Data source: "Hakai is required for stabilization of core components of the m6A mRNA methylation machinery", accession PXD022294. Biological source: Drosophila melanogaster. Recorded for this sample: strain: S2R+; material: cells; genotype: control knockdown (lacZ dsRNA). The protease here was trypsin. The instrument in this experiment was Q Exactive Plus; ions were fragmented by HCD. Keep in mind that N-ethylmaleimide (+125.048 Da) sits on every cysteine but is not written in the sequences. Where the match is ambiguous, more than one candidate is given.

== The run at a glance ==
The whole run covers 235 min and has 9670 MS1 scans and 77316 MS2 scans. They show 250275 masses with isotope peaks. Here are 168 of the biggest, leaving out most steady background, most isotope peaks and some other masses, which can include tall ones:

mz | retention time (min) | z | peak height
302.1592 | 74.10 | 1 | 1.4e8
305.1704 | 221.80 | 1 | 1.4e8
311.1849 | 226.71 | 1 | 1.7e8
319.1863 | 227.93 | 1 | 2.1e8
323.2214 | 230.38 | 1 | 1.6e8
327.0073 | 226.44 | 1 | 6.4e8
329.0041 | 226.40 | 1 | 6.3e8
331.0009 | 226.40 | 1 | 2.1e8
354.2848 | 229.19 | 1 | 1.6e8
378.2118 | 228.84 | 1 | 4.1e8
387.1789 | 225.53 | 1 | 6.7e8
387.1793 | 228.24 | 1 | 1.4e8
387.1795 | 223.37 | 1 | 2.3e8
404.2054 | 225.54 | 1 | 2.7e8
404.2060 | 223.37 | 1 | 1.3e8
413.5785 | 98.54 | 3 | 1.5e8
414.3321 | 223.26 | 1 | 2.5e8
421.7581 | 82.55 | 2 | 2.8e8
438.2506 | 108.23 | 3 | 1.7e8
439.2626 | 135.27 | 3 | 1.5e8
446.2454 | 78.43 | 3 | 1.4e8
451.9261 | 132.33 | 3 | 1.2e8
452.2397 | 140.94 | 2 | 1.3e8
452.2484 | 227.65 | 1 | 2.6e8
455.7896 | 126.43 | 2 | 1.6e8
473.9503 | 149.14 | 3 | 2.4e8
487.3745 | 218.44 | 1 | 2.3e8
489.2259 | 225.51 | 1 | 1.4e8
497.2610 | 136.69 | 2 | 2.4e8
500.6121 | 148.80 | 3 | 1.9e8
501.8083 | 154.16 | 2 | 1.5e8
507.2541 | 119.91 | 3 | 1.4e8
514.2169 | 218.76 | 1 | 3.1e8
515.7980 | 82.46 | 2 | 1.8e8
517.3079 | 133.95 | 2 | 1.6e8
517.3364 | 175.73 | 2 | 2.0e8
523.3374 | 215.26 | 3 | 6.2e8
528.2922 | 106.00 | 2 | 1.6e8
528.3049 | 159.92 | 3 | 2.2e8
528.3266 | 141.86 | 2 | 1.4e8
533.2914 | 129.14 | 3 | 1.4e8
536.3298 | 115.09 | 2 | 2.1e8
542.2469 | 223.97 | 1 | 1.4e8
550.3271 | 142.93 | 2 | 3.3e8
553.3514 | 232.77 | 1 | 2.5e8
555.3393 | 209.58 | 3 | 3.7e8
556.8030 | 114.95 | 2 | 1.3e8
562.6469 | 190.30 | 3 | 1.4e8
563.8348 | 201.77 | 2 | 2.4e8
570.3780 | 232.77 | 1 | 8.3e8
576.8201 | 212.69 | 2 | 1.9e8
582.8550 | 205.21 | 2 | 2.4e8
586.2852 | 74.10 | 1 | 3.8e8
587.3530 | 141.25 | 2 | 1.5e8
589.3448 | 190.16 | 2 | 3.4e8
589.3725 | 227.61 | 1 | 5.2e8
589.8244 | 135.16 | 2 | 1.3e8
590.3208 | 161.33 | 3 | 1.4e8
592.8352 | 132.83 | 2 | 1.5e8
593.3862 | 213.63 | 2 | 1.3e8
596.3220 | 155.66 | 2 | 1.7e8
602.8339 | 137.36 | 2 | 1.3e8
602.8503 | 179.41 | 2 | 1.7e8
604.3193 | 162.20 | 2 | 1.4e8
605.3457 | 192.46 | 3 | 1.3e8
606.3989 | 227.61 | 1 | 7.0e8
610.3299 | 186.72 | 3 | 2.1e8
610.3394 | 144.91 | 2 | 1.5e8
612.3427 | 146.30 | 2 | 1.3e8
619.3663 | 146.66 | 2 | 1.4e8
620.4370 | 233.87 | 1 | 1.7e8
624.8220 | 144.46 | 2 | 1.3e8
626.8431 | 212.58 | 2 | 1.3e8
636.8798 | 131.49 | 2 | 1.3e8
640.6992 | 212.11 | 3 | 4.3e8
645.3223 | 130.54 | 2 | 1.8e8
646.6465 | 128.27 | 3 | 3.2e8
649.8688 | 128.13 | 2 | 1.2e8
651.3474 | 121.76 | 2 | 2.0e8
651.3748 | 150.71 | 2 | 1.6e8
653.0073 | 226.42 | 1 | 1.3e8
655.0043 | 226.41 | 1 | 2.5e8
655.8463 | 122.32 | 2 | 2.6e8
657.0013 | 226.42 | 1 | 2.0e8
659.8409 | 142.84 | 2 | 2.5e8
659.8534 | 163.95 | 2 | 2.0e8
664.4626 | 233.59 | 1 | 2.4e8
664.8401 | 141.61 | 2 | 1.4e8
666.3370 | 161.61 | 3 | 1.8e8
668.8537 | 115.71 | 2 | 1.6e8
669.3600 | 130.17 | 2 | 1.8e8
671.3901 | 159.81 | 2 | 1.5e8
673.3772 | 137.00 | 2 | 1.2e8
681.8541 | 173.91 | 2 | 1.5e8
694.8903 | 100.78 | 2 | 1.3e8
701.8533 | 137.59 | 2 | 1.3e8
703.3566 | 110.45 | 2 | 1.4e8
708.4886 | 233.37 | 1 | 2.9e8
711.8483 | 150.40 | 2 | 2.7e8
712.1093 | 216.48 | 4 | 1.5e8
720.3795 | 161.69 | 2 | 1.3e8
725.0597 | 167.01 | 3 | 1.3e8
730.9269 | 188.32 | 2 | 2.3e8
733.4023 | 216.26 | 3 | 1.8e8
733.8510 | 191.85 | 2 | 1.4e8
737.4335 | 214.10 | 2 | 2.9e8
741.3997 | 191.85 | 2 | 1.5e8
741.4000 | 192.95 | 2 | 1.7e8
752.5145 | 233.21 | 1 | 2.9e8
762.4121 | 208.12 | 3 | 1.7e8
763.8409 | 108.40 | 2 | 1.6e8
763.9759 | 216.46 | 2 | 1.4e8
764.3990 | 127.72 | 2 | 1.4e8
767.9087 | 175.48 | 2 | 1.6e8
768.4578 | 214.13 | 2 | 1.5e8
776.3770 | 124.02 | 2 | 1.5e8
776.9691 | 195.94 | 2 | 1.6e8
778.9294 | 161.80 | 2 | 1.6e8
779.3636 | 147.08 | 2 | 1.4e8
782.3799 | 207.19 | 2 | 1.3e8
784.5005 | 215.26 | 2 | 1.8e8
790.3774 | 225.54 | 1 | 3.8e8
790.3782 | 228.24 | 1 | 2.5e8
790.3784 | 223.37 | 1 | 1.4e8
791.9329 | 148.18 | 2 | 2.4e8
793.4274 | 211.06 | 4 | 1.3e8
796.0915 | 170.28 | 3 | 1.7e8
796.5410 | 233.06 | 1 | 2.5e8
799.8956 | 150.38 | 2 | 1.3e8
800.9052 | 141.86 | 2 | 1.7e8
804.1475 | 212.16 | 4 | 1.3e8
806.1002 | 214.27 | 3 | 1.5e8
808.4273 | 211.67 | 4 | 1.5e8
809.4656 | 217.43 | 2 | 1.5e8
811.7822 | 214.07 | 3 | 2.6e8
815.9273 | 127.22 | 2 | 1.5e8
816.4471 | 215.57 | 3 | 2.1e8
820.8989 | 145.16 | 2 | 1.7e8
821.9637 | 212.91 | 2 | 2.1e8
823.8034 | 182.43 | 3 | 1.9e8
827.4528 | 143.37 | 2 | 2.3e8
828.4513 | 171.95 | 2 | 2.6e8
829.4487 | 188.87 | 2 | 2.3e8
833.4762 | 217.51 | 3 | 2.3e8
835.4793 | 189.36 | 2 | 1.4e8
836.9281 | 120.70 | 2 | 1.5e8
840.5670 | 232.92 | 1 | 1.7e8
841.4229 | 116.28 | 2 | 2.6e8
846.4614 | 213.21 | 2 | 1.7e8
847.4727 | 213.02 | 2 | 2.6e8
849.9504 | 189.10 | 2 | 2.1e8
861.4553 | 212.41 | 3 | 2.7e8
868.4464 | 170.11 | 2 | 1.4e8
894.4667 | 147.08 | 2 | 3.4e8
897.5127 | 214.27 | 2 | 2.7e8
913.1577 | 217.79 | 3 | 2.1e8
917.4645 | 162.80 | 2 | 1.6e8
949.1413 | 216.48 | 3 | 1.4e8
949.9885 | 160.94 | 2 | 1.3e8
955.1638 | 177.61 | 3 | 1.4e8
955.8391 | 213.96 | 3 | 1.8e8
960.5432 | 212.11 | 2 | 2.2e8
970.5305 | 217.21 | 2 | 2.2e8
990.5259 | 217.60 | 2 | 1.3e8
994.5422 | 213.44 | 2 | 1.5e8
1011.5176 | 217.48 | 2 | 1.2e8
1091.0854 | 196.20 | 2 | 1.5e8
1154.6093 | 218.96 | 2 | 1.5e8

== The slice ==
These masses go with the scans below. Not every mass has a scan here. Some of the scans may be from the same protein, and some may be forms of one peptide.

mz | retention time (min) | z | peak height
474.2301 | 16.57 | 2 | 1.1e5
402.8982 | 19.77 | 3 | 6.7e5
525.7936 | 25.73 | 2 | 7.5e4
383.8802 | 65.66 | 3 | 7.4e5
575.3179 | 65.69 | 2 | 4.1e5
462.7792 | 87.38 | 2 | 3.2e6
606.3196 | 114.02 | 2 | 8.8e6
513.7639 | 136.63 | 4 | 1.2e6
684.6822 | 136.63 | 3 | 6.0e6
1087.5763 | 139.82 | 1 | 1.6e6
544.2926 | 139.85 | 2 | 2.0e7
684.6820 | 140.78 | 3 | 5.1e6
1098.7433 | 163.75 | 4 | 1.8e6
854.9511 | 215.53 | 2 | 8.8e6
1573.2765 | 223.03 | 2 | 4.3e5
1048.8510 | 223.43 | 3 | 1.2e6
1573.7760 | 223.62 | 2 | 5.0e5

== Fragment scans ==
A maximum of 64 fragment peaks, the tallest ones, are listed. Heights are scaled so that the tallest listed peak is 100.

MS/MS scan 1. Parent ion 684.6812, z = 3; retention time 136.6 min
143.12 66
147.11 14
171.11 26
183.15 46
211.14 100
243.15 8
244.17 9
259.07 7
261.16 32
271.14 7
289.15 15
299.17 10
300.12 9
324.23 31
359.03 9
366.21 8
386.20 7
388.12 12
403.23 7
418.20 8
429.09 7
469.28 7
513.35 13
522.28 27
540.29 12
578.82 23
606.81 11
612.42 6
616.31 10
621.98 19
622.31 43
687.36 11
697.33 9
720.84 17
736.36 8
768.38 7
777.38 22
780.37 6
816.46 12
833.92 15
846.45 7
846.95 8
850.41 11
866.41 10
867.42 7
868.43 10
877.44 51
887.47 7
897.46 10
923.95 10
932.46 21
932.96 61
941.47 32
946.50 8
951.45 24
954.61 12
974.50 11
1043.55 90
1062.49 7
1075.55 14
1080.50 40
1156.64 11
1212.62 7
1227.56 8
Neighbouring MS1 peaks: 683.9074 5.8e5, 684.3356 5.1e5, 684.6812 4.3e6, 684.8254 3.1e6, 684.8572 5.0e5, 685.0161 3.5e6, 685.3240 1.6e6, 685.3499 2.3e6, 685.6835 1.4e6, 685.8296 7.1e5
Possible peptides:
* AVQSLLCHTSSLFHQQK | 0.99
Marked peaks: 147.11 (y1); 403.23 (y3); 540.29 (y4); 687.36 (y5); 887.47 (y7); 974.50 (y8); 1075.55 (y9); 1212.62 (y10); 606.81 (y10(2+)); 720.84 (y11(2+)); 777.38 (y12(2+)); 833.92 (y13(2+)); 877.44 (y14(2+)); 941.47 (y15(2+)); 171.11 (b2); 299.17 (b3); 386.20 (b4); 522.28 (y4-18); 768.38 (y12-18(2+)); 868.43 (y14-18(2+)); 932.46 (y15-18(2+)); 932.96 (y15-17(2+)); 143.12 (a2)

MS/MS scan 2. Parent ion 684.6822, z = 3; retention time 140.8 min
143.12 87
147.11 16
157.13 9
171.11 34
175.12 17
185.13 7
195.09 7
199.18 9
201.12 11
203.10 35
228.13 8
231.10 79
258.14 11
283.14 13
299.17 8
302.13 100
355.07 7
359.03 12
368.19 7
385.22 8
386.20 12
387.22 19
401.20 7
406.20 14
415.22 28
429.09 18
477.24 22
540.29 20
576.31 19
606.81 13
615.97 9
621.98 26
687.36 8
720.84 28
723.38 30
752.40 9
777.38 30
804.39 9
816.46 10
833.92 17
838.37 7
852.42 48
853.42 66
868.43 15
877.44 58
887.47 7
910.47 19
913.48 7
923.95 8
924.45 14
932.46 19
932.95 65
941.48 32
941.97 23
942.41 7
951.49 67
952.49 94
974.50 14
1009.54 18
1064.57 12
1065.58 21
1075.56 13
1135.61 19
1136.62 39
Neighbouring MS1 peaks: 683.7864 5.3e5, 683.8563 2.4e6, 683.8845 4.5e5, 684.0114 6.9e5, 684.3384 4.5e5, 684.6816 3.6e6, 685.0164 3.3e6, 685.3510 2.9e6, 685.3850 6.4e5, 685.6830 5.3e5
Same precursor as scan 1, but 4 min later. Shared peaks include scan 1's y7, y8, y9, y10(2+), y11(2+), y12(2+), y13(2+) and y14(2+).
Possible peptides:
* AVQSLLCHTSSLFHQQK | 0.99
Marked peaks: 147.11 (y1); 540.29 (y4); 687.36 (y5); 887.47 (y7); 974.50 (y8); 1075.56 (y9); 606.81 (y10(2+)); 720.84 (y11(2+)); 777.38 (y12(2+)); 833.92 (y13(2+)); 877.44 (y14(2+)); 171.11 (b2); 299.17 (b3); 386.20 (b4); 258.14 (y2-17); 385.22 (y3-18); 868.43 (y14-18(2+)); 932.46 (y15-18(2+)); 932.95 (y15-17(2+)); 368.19 (b4-18); 143.12 (a2)
Another precursor seems to contribute: TEAIVEFVASGSR (2+, m/z 683.35): 175.12 (y1); 231.10 (b2); 302.13 (b3); 406.20 (y4); 415.22 (b4); 477.24 (y5); 576.31 (y6); 723.38 (y7); 852.42 (y8); 951.49 (y9); 1064.57 (y10); 1135.61 (y11)

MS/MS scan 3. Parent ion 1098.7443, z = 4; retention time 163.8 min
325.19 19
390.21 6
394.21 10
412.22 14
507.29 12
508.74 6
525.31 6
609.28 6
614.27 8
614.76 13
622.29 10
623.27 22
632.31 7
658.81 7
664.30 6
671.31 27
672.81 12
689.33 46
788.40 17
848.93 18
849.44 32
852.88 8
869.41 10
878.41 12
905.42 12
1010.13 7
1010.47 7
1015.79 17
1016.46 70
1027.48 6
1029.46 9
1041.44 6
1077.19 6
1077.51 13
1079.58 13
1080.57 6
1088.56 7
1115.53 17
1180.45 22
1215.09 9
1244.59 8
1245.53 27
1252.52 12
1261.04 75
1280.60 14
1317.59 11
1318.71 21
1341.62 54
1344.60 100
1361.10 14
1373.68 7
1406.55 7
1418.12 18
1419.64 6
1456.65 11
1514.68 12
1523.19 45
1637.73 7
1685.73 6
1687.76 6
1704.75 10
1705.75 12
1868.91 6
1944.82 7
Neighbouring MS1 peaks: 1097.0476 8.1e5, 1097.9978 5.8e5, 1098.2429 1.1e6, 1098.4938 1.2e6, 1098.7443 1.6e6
Possible peptides:
* ALNM(+15.99)QNHGFSEVPLNSLPNVEHSGDNDDPEVCVGNQTNR via the M+3 peak | 0.95
Marked peaks: 390.21 (y3); 632.31 (y5); 689.33 (y6); 788.40 (y7); 1016.46 (y8); 508.74 (y8(2+)); 1115.53 (y9); 1244.59 (y10); 1341.62 (y11); 671.31 (y11(2+)); 1456.65 (y12); 1685.73 (y14); 1944.82 (y17); 1041.44 (y18(2+)); 1261.04 (y22(2+)); 1317.59 (y23(2+)); 1361.10 (y24(2+)); 1418.12 (y25(2+)); 1523.19 (y27(2+)); 1015.79 (y27(3+)); 1029.46 (b9); 1245.53 (b11); 623.27 (b11(2+)); 1344.60 (b12); 672.81 (b12(2+)); 878.41 (b16(2+)); 1868.91 (b17); 1637.73 (b30(2+)); 1252.52 (y22-17(2+)); 1514.68 (y27-17(2+)); 614.27 (b11-18(2+)); 614.76 (b11-17(2+)); 1280.60 (b12-64); 664.30 (b12-17(2+)); 869.41 (b16-18(2+)); 325.19 (int(PLN)); 412.22 (int(PLNS)); 525.31 (int(PLNSL))

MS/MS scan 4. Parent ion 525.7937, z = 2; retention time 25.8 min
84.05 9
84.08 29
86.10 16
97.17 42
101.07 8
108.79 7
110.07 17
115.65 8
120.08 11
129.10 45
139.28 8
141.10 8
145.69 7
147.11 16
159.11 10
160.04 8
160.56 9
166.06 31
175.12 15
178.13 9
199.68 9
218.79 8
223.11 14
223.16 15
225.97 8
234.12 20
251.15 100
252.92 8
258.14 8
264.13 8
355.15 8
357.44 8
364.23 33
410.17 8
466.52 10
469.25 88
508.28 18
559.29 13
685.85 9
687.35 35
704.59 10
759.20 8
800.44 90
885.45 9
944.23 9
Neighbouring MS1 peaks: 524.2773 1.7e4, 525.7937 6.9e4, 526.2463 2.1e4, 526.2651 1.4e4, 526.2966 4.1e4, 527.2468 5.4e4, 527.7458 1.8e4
Possible peptides:
* LHLQQQQR | 0.99
Marked peaks: 175.12 (y1); 559.29 (y4); 687.35 (y5); 800.44 (y6); 469.25 (y7(2+)); 251.15 (b2); 364.23 (b3); 223.16 (a2); 84.05 (imm(Q-17)); 86.10 (imm(L/I)); 101.07 (imm(Q)); 110.07 (imm(H))

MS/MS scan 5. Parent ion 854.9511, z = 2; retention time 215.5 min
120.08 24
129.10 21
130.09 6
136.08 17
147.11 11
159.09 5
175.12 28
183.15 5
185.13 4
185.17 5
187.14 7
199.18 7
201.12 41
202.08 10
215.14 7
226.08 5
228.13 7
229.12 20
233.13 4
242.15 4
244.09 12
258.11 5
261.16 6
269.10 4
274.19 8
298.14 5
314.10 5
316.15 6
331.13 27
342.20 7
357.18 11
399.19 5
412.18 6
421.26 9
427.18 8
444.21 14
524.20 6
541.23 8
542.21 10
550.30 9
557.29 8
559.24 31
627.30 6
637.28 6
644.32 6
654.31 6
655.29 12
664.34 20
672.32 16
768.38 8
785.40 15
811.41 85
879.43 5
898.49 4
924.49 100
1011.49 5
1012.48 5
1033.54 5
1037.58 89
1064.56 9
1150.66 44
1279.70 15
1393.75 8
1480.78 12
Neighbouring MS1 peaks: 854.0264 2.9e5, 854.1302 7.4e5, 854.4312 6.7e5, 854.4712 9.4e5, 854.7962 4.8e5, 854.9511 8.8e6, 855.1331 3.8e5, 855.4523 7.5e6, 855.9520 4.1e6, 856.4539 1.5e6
Possible peptides:
* DISNELLIFNEFVR | 0.99
Marked peaks: 175.12 (y1); 274.19 (y2); 421.26 (y3); 550.30 (y4); 664.34 (y5); 811.41 (y6); 924.49 (y7); 1037.58 (y8); 1150.66 (y9); 1279.70 (y10); 1393.75 (y11); 1480.78 (y12); 229.12 (b2); 316.15 (b3); 559.24 (b5); 672.32 (b6); 785.40 (b7); 898.49 (b8); 298.14 (b3-18); 412.18 (b4-18); 541.23 (b5-18); 542.21 (b5-17); 654.31 (b6-18); 655.29 (b6-17); 768.38 (b7-17); 201.12 (a2); 644.32 (a6); 202.08 (int(SN)); 226.08 (int(NE-18)); 244.09 (int(NE)); 331.13 (int(SNE)); 357.18 (int(NEL)); 444.21 (int(ISNE)); 120.08 (imm(F))

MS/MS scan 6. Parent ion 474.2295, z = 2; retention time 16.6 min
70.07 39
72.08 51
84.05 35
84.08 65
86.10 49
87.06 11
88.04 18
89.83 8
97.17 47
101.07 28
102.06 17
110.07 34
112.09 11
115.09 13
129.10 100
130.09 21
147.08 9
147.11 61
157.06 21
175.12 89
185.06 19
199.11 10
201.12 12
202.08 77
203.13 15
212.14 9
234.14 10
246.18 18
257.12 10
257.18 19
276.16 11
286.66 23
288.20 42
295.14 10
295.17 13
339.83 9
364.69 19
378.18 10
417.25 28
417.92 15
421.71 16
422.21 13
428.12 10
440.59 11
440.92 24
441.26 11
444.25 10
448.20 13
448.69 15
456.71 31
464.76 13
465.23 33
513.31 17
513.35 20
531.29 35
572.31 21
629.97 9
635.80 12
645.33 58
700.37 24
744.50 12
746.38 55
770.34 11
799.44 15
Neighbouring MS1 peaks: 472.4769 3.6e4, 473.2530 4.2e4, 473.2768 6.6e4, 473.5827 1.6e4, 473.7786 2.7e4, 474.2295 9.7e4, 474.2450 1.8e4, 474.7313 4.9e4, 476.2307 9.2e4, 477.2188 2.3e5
Possible peptides:
* SNTNNELR | 0.99
Marked peaks: 175.12 (y1); 288.20 (y2); 417.25 (y3); 531.29 (y4); 645.33 (y5); 746.38 (y6); 202.08 (b2); 364.69 (y6-18(2+)); 421.71 (y7-18(2+)); 422.21 (y7-17(2+)); 185.06 (b2-17); 465.23 (precursor-18(2+)); 84.05 (imm(E-18)); 86.10 (imm(L/I)); 87.06 (imm(N)); 102.06 (imm(E)); 112.09 (imm(R-17))

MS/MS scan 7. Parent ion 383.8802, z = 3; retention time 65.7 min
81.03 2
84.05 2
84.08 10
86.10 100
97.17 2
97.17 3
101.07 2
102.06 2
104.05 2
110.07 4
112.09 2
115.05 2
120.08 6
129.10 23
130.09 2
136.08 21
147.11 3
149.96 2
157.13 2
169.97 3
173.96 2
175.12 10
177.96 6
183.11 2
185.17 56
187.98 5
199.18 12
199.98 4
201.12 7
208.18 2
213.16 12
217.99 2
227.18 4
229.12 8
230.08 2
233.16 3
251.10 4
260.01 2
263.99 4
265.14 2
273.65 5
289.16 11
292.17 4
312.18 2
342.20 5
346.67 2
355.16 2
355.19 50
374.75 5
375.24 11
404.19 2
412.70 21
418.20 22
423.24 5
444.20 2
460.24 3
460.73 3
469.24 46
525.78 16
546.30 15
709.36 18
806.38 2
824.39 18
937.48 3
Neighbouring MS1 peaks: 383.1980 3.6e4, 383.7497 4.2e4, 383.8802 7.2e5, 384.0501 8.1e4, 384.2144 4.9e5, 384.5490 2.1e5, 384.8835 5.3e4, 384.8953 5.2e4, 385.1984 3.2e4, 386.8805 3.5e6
Possible peptides:
* VILDYKENR | 0.99
Marked peaks: 175.12 (y1); 289.16 (y2); 418.20 (y3); 546.30 (y4); 273.65 (y4(2+)); 709.36 (y5); 355.19 (y5(2+)); 824.39 (y6); 412.70 (y6(2+)); 937.48 (y7); 469.24 (y7(2+)); 525.78 (y8(2+)); 213.16 (b2); 265.14 (y4-17(2+)); 346.67 (y5-17(2+)); 806.38 (y6-18); 404.19 (y6-17(2+)); 460.24 (y7-18(2+)); 460.73 (y7-17(2+)); 185.17 (a2); 199.18 (int(IL-28)); 201.12 (int(LD-28)); 227.18 (int(IL)); 229.12 (int(LD)); 292.17 (int(YK)); 342.20 (int(ILD)); 84.05 (imm(E-18)); 84.08 (imm(K-17)); 86.10 (imm(L/I)); 102.06 (imm(E)); 112.09 (imm(R-17)); 136.08 (imm(Y))

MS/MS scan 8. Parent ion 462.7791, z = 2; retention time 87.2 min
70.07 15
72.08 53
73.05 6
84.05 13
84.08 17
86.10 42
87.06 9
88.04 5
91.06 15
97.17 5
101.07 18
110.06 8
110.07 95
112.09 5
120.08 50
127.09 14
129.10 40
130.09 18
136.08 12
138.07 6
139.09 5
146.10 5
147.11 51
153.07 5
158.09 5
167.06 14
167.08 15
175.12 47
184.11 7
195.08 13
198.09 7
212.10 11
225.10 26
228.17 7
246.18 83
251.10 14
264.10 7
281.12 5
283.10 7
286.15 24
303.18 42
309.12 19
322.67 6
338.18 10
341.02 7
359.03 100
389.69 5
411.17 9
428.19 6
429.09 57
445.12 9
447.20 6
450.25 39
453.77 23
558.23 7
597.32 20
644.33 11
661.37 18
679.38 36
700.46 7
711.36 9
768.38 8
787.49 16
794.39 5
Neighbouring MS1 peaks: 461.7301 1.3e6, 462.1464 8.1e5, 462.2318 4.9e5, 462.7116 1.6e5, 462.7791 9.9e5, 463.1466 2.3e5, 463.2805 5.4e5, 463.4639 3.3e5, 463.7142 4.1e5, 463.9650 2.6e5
Possible peptides:
* HSILLDVK | 0.99
Marked peaks: 147.11 (y1); 246.18 (y2); 700.46 (y6); 787.49 (y7); 225.10 (b2); 338.18 (b3); 679.38 (b6); 129.10 (y1-18); 130.09 (y1-17); 228.17 (y2-18); 661.37 (b6-18); 453.77 (precursor-18(2+)); 72.08 (imm(V)); 84.08 (imm(K-17)); 86.10 (imm(L/I)); 88.04 (imm(D)); 110.07 (imm(H))

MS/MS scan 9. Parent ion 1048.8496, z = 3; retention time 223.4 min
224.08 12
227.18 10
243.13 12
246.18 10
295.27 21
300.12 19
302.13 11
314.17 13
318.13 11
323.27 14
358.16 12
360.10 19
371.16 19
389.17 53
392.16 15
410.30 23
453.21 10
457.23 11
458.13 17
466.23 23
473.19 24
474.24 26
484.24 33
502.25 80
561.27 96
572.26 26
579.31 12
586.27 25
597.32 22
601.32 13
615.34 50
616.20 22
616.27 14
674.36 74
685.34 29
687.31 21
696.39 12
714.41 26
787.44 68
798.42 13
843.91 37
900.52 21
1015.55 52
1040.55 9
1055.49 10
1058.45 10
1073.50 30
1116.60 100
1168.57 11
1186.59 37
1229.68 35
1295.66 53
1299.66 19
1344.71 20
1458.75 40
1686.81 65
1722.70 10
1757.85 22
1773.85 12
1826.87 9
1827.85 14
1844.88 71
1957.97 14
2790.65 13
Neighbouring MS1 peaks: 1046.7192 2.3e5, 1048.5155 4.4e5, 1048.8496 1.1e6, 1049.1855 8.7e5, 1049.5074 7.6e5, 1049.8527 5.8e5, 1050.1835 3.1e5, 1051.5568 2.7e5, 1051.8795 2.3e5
Possible peptides:
* STEALIVDDELISACNDLTDIIISCVK via the M+1 peak | 0.99
Marked peaks: 246.18 (y2); 474.24 (y3); 561.27 (y4); 674.36 (y5); 787.44 (y6); 900.52 (y7); 1015.55 (y8); 1116.60 (y9); 1229.68 (y10); 1344.71 (y11); 1458.75 (y12); 1686.81 (y13); 843.91 (y13(2+)); 1757.85 (y14); 1844.88 (y15); 1957.97 (y16); 318.13 (b3); 389.17 (b4); 502.25 (b5); 615.34 (b6); 714.41 (b7); 1073.50 (b10); 1186.59 (b11); 1299.66 (b12); 1826.87 (y15-18); 1827.85 (y15-17); 300.12 (b3-18); 371.16 (b4-18); 484.24 (b5-18); 597.32 (b6-18); 696.39 (b7-18); 1055.49 (b10-18); 1168.57 (b11-18); 227.18 (int(LI)); 243.13 (int(EL)); 302.13 (int(TEA)); 314.17 (int(EAL)); 358.16 (int(DEL)); 360.10 (int(DDE)); 458.13 (int(CND)); 473.19 (int(DDEL))

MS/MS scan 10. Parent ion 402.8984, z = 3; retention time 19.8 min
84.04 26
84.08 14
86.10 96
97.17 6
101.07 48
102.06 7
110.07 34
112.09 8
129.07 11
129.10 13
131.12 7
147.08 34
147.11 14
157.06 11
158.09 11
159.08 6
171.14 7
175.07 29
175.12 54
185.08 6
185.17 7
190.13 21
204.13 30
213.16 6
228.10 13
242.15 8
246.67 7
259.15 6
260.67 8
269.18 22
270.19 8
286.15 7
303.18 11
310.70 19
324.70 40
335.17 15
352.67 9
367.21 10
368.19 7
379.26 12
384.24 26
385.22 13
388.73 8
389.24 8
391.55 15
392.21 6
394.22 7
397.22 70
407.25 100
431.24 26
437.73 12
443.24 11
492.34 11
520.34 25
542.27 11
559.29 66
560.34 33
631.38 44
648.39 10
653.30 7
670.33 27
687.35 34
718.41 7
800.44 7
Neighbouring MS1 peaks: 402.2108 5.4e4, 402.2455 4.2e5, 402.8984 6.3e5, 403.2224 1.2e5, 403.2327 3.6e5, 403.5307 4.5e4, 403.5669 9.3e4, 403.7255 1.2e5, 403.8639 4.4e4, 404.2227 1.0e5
Compared with scan 4, this peptide measures about 156.10 Da heavier. Shared peaks include scan 4's y1, y4, y5 and y6. Shifted by that mass: that scan's b2 to 407.25 (b3 here), b3 to 520.34 (b4 here).
Possible peptides:
* RLHLQQQQR | 0.99
Marked peaks: 175.12 (y1); 303.18 (y2); 431.24 (y3); 559.29 (y4); 687.35 (y5); 800.44 (y6); 270.19 (b2); 407.25 (b3); 204.13 (b3(2+)); 520.34 (b4); 260.67 (b4(2+)); 648.39 (b5); 324.70 (b5(2+)); 388.73 (b6(2+)); 158.09 (y1-17); 286.15 (y2-17); 542.27 (y4-17); 670.33 (y5-17); 392.21 (y6-17(2+)); 389.24 (b3-18); 379.26 (a3); 492.34 (a4); 397.22 (precursor-17(3+)); 242.15 (int(LQ)); 84.04 (imm(Q-17)); 86.10 (imm(L/I)); 101.07 (imm(Q)); 110.07 (imm(H)); 112.09 (imm(R-17))

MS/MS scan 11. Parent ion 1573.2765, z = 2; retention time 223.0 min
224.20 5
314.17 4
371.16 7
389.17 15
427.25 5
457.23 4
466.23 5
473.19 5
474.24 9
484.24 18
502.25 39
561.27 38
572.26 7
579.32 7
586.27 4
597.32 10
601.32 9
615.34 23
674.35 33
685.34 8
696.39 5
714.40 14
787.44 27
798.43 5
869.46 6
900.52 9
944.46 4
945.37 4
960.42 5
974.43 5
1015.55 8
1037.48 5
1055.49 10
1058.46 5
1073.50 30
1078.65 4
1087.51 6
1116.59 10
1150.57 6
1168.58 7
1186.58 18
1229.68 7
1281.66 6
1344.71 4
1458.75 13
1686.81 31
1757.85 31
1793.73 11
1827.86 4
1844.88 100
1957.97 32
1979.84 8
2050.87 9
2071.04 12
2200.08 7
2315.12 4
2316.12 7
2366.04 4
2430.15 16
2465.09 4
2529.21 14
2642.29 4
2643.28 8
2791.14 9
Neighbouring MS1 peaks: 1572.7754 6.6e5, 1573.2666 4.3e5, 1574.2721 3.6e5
Possible peptides:
* STEALIVDDELISACNDLTDIIISCVK via the M+2 peak | 0.99
Marked peaks: 474.24 (y3); 561.27 (y4); 674.35 (y5); 787.44 (y6); 900.52 (y7); 1015.55 (y8); 1116.59 (y9); 1229.68 (y10); 1344.71 (y11); 1458.75 (y12); 1686.81 (y13); 1757.85 (y14); 1844.88 (y15); 1957.97 (y16); 2071.04 (y17); 2200.08 (y18); 2315.12 (y19); 2430.15 (y20); 2529.21 (y21); 2642.29 (y22); 389.17 (b4); 502.25 (b5); 615.34 (b6); 714.40 (b7); 944.46 (b9); 1073.50 (b10); 1186.58 (b11); 1827.86 (y15-17); 371.16 (b4-18); 484.24 (b5-18); 597.32 (b6-18); 696.39 (b7-18); 1055.49 (b10-18); 1168.58 (b11-18); 1281.66 (b12-18); 314.17 (int(EAL)); 427.25 (int(EALI)); 473.19 (int(DDEL)); 2316.12 (y19+i); 2643.28 (y22+i)

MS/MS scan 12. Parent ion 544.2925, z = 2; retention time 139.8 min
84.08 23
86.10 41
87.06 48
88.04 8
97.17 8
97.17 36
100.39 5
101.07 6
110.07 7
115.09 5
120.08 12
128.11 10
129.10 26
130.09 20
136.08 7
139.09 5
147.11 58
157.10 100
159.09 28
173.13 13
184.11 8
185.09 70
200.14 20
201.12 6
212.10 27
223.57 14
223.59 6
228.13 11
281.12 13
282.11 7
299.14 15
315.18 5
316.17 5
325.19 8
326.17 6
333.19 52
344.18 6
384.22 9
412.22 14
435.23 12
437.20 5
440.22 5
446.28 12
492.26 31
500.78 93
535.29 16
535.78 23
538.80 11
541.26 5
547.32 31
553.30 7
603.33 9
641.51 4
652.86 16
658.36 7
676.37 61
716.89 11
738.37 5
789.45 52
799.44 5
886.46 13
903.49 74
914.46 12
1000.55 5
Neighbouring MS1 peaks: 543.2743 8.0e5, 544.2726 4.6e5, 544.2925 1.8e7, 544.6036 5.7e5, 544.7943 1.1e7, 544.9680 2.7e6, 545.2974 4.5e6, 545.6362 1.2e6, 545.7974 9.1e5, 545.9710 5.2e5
Possible peptides:
* SPNLETLWK | 0.99
Marked peaks: 147.11 (y1); 333.19 (y2); 446.28 (y3); 547.32 (y4); 676.37 (y5); 789.45 (y6); 903.49 (y7); 1000.55 (y8); 500.78 (y8(2+)); 185.09 (b2); 299.14 (b3); 412.22 (b4); 541.26 (b5); 129.10 (y1-18); 130.09 (y1-17); 315.18 (y2-18); 316.17 (y2-17); 658.36 (y5-18); 886.46 (y7-17); 492.26 (y8-17(2+)); 281.12 (b3-18); 282.11 (b3-17); 738.37 (b7-17); 157.10 (a2); 384.22 (a4); 535.29 (precursor-18(2+)); 535.78 (precursor-17(2+)); 184.11 (int(PN-28)); 200.14 (int(NL-28)); 212.10 (int(PN)); 228.13 (int(NL)); 325.19 (int(PNL)); 326.17 (int(LET-18)); 344.18 (int(LET)); 84.08 (imm(K-17)); 86.10 (imm(L/I)); 87.06 (imm(N)); 159.09 (imm(W))

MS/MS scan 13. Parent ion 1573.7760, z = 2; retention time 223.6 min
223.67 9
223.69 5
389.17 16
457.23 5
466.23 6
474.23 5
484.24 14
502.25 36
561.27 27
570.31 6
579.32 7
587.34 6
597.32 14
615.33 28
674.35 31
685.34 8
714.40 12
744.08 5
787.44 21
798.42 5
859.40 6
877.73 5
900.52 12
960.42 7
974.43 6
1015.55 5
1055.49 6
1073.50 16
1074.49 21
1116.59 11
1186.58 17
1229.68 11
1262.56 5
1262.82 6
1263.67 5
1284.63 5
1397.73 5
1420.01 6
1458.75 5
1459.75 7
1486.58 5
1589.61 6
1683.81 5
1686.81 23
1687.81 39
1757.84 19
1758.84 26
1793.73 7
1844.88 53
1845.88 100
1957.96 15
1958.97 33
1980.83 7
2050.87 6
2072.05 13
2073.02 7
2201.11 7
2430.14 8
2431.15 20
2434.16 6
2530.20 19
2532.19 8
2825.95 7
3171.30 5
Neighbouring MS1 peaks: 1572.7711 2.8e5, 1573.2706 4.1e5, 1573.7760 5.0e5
Possible peptides:
* STEALIVDDELISACNDLTDIIISCVK via the M+3 peak | 0.99
Marked peaks: 474.23 (y3); 561.27 (y4); 674.35 (y5); 787.44 (y6); 900.52 (y7); 1015.55 (y8); 1116.59 (y9); 1229.68 (y10); 1458.75 (y12); 1686.81 (y13); 1757.84 (y14); 1844.88 (y15); 1957.96 (y16); 2430.14 (y20); 389.17 (b4); 502.25 (b5); 615.33 (b6); 714.40 (b7); 1073.50 (b10); 1186.58 (b11); 484.24 (b5-18); 597.32 (b6-18); 1055.49 (b10-18); 587.34 (a6); 1459.75 (y12+i); 1687.81 (y13+i); 1758.84 (y14+i); 1845.88 (y15+i); 1958.97 (y16+i); 2431.15 (y20+i)

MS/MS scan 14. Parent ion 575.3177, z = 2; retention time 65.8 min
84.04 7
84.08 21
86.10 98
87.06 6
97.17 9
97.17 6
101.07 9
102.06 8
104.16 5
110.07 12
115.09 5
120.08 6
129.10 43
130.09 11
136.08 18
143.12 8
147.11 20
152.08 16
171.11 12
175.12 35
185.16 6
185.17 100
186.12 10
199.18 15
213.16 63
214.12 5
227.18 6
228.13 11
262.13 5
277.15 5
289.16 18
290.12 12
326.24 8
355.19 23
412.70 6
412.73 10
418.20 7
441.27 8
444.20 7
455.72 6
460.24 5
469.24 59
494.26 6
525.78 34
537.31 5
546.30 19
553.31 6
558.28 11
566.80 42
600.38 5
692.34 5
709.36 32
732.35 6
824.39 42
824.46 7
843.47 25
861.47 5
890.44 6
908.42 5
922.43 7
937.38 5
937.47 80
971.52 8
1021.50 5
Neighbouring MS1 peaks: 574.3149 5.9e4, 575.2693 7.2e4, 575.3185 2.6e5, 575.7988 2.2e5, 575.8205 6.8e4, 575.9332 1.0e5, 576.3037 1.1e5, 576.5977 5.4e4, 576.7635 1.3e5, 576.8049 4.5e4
Same neutral mass as scan 7, at another charge and at about the same time. The peaks in common include scan 7's y4, y5, y5(2+), y6, y6(2+), y7, y7(2+) and y8(2+).
Possible peptides:
* VILDYKENR | 0.99
Marked peaks: 175.12 (y1); 289.16 (y2); 418.20 (y3); 546.30 (y4); 709.36 (y5); 355.19 (y5(2+)); 824.39 (y6); 412.70 (y6(2+)); 937.47 (y7); 469.24 (y7(2+)); 525.78 (y8(2+)); 213.16 (b2); 326.24 (b3); 441.27 (b4); 861.47 (b7); 692.34 (y5-17); 460.24 (y7-18(2+)); 843.47 (b7-18); 185.17 (a2); 199.18 (int(IL-28)); 227.18 (int(IL)); 84.04 (imm(E-18)); 84.08 (imm(K-17)); 86.10 (imm(L/I)); 87.06 (imm(N)); 102.06 (imm(E)); 136.08 (imm(Y))

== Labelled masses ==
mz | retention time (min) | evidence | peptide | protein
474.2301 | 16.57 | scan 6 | SNTNNELR | Nup188
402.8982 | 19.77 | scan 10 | RLHLQQQQR | Nup188
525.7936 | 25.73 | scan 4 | LHLQQQQR | Nup188
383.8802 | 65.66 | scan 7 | VILDYKENR | Nup188
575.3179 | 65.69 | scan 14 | VILDYKENR | Nup188
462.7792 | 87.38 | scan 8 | HSILLDVK | Nup188
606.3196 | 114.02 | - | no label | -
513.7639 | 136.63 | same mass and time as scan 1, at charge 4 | AVQSLLCHTSSLFHQQK | Nup188
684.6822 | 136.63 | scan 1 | AVQSLLCHTSSLFHQQK | Nup188
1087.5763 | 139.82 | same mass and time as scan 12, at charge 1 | SPNLETLWK | Nup188
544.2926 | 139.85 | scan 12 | SPNLETLWK | Nup188
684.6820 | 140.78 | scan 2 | AVQSLLCHTSSLFHQQK | Nup188
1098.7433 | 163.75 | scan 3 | ALNM(+15.99)QNHGFSEVPLNSLPNVEHSGDNDDPEVCVGNQTNR via the M+3 peak | Nup188
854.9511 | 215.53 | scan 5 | DISNELLIFNEFVR | Nup188
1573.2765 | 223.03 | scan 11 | STEALIVDDELISACNDLTDIIISCVK via the M+2 peak | Nup188
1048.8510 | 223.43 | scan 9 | STEALIVDDELISACNDLTDIIISCVK via the M+1 peak | Nup188
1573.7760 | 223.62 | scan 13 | STEALIVDDELISACNDLTDIIISCVK via the M+3 peak | Nup188

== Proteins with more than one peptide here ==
- Scans 1, 2, 3, 4, 5, 6, 7, 8, 9, 10, 11, 12, 13 and 14: 10 peptides of Nucleoporin Nup188 (Nup188, A0A0B4K859). These scans cover residues 1472-1488, 1506-1532, 1555-1562, 1590-1628, 1679-1687, 1693-1706, 1709-1717, 1752-1759 and 1765-1773 of its 1866 residues.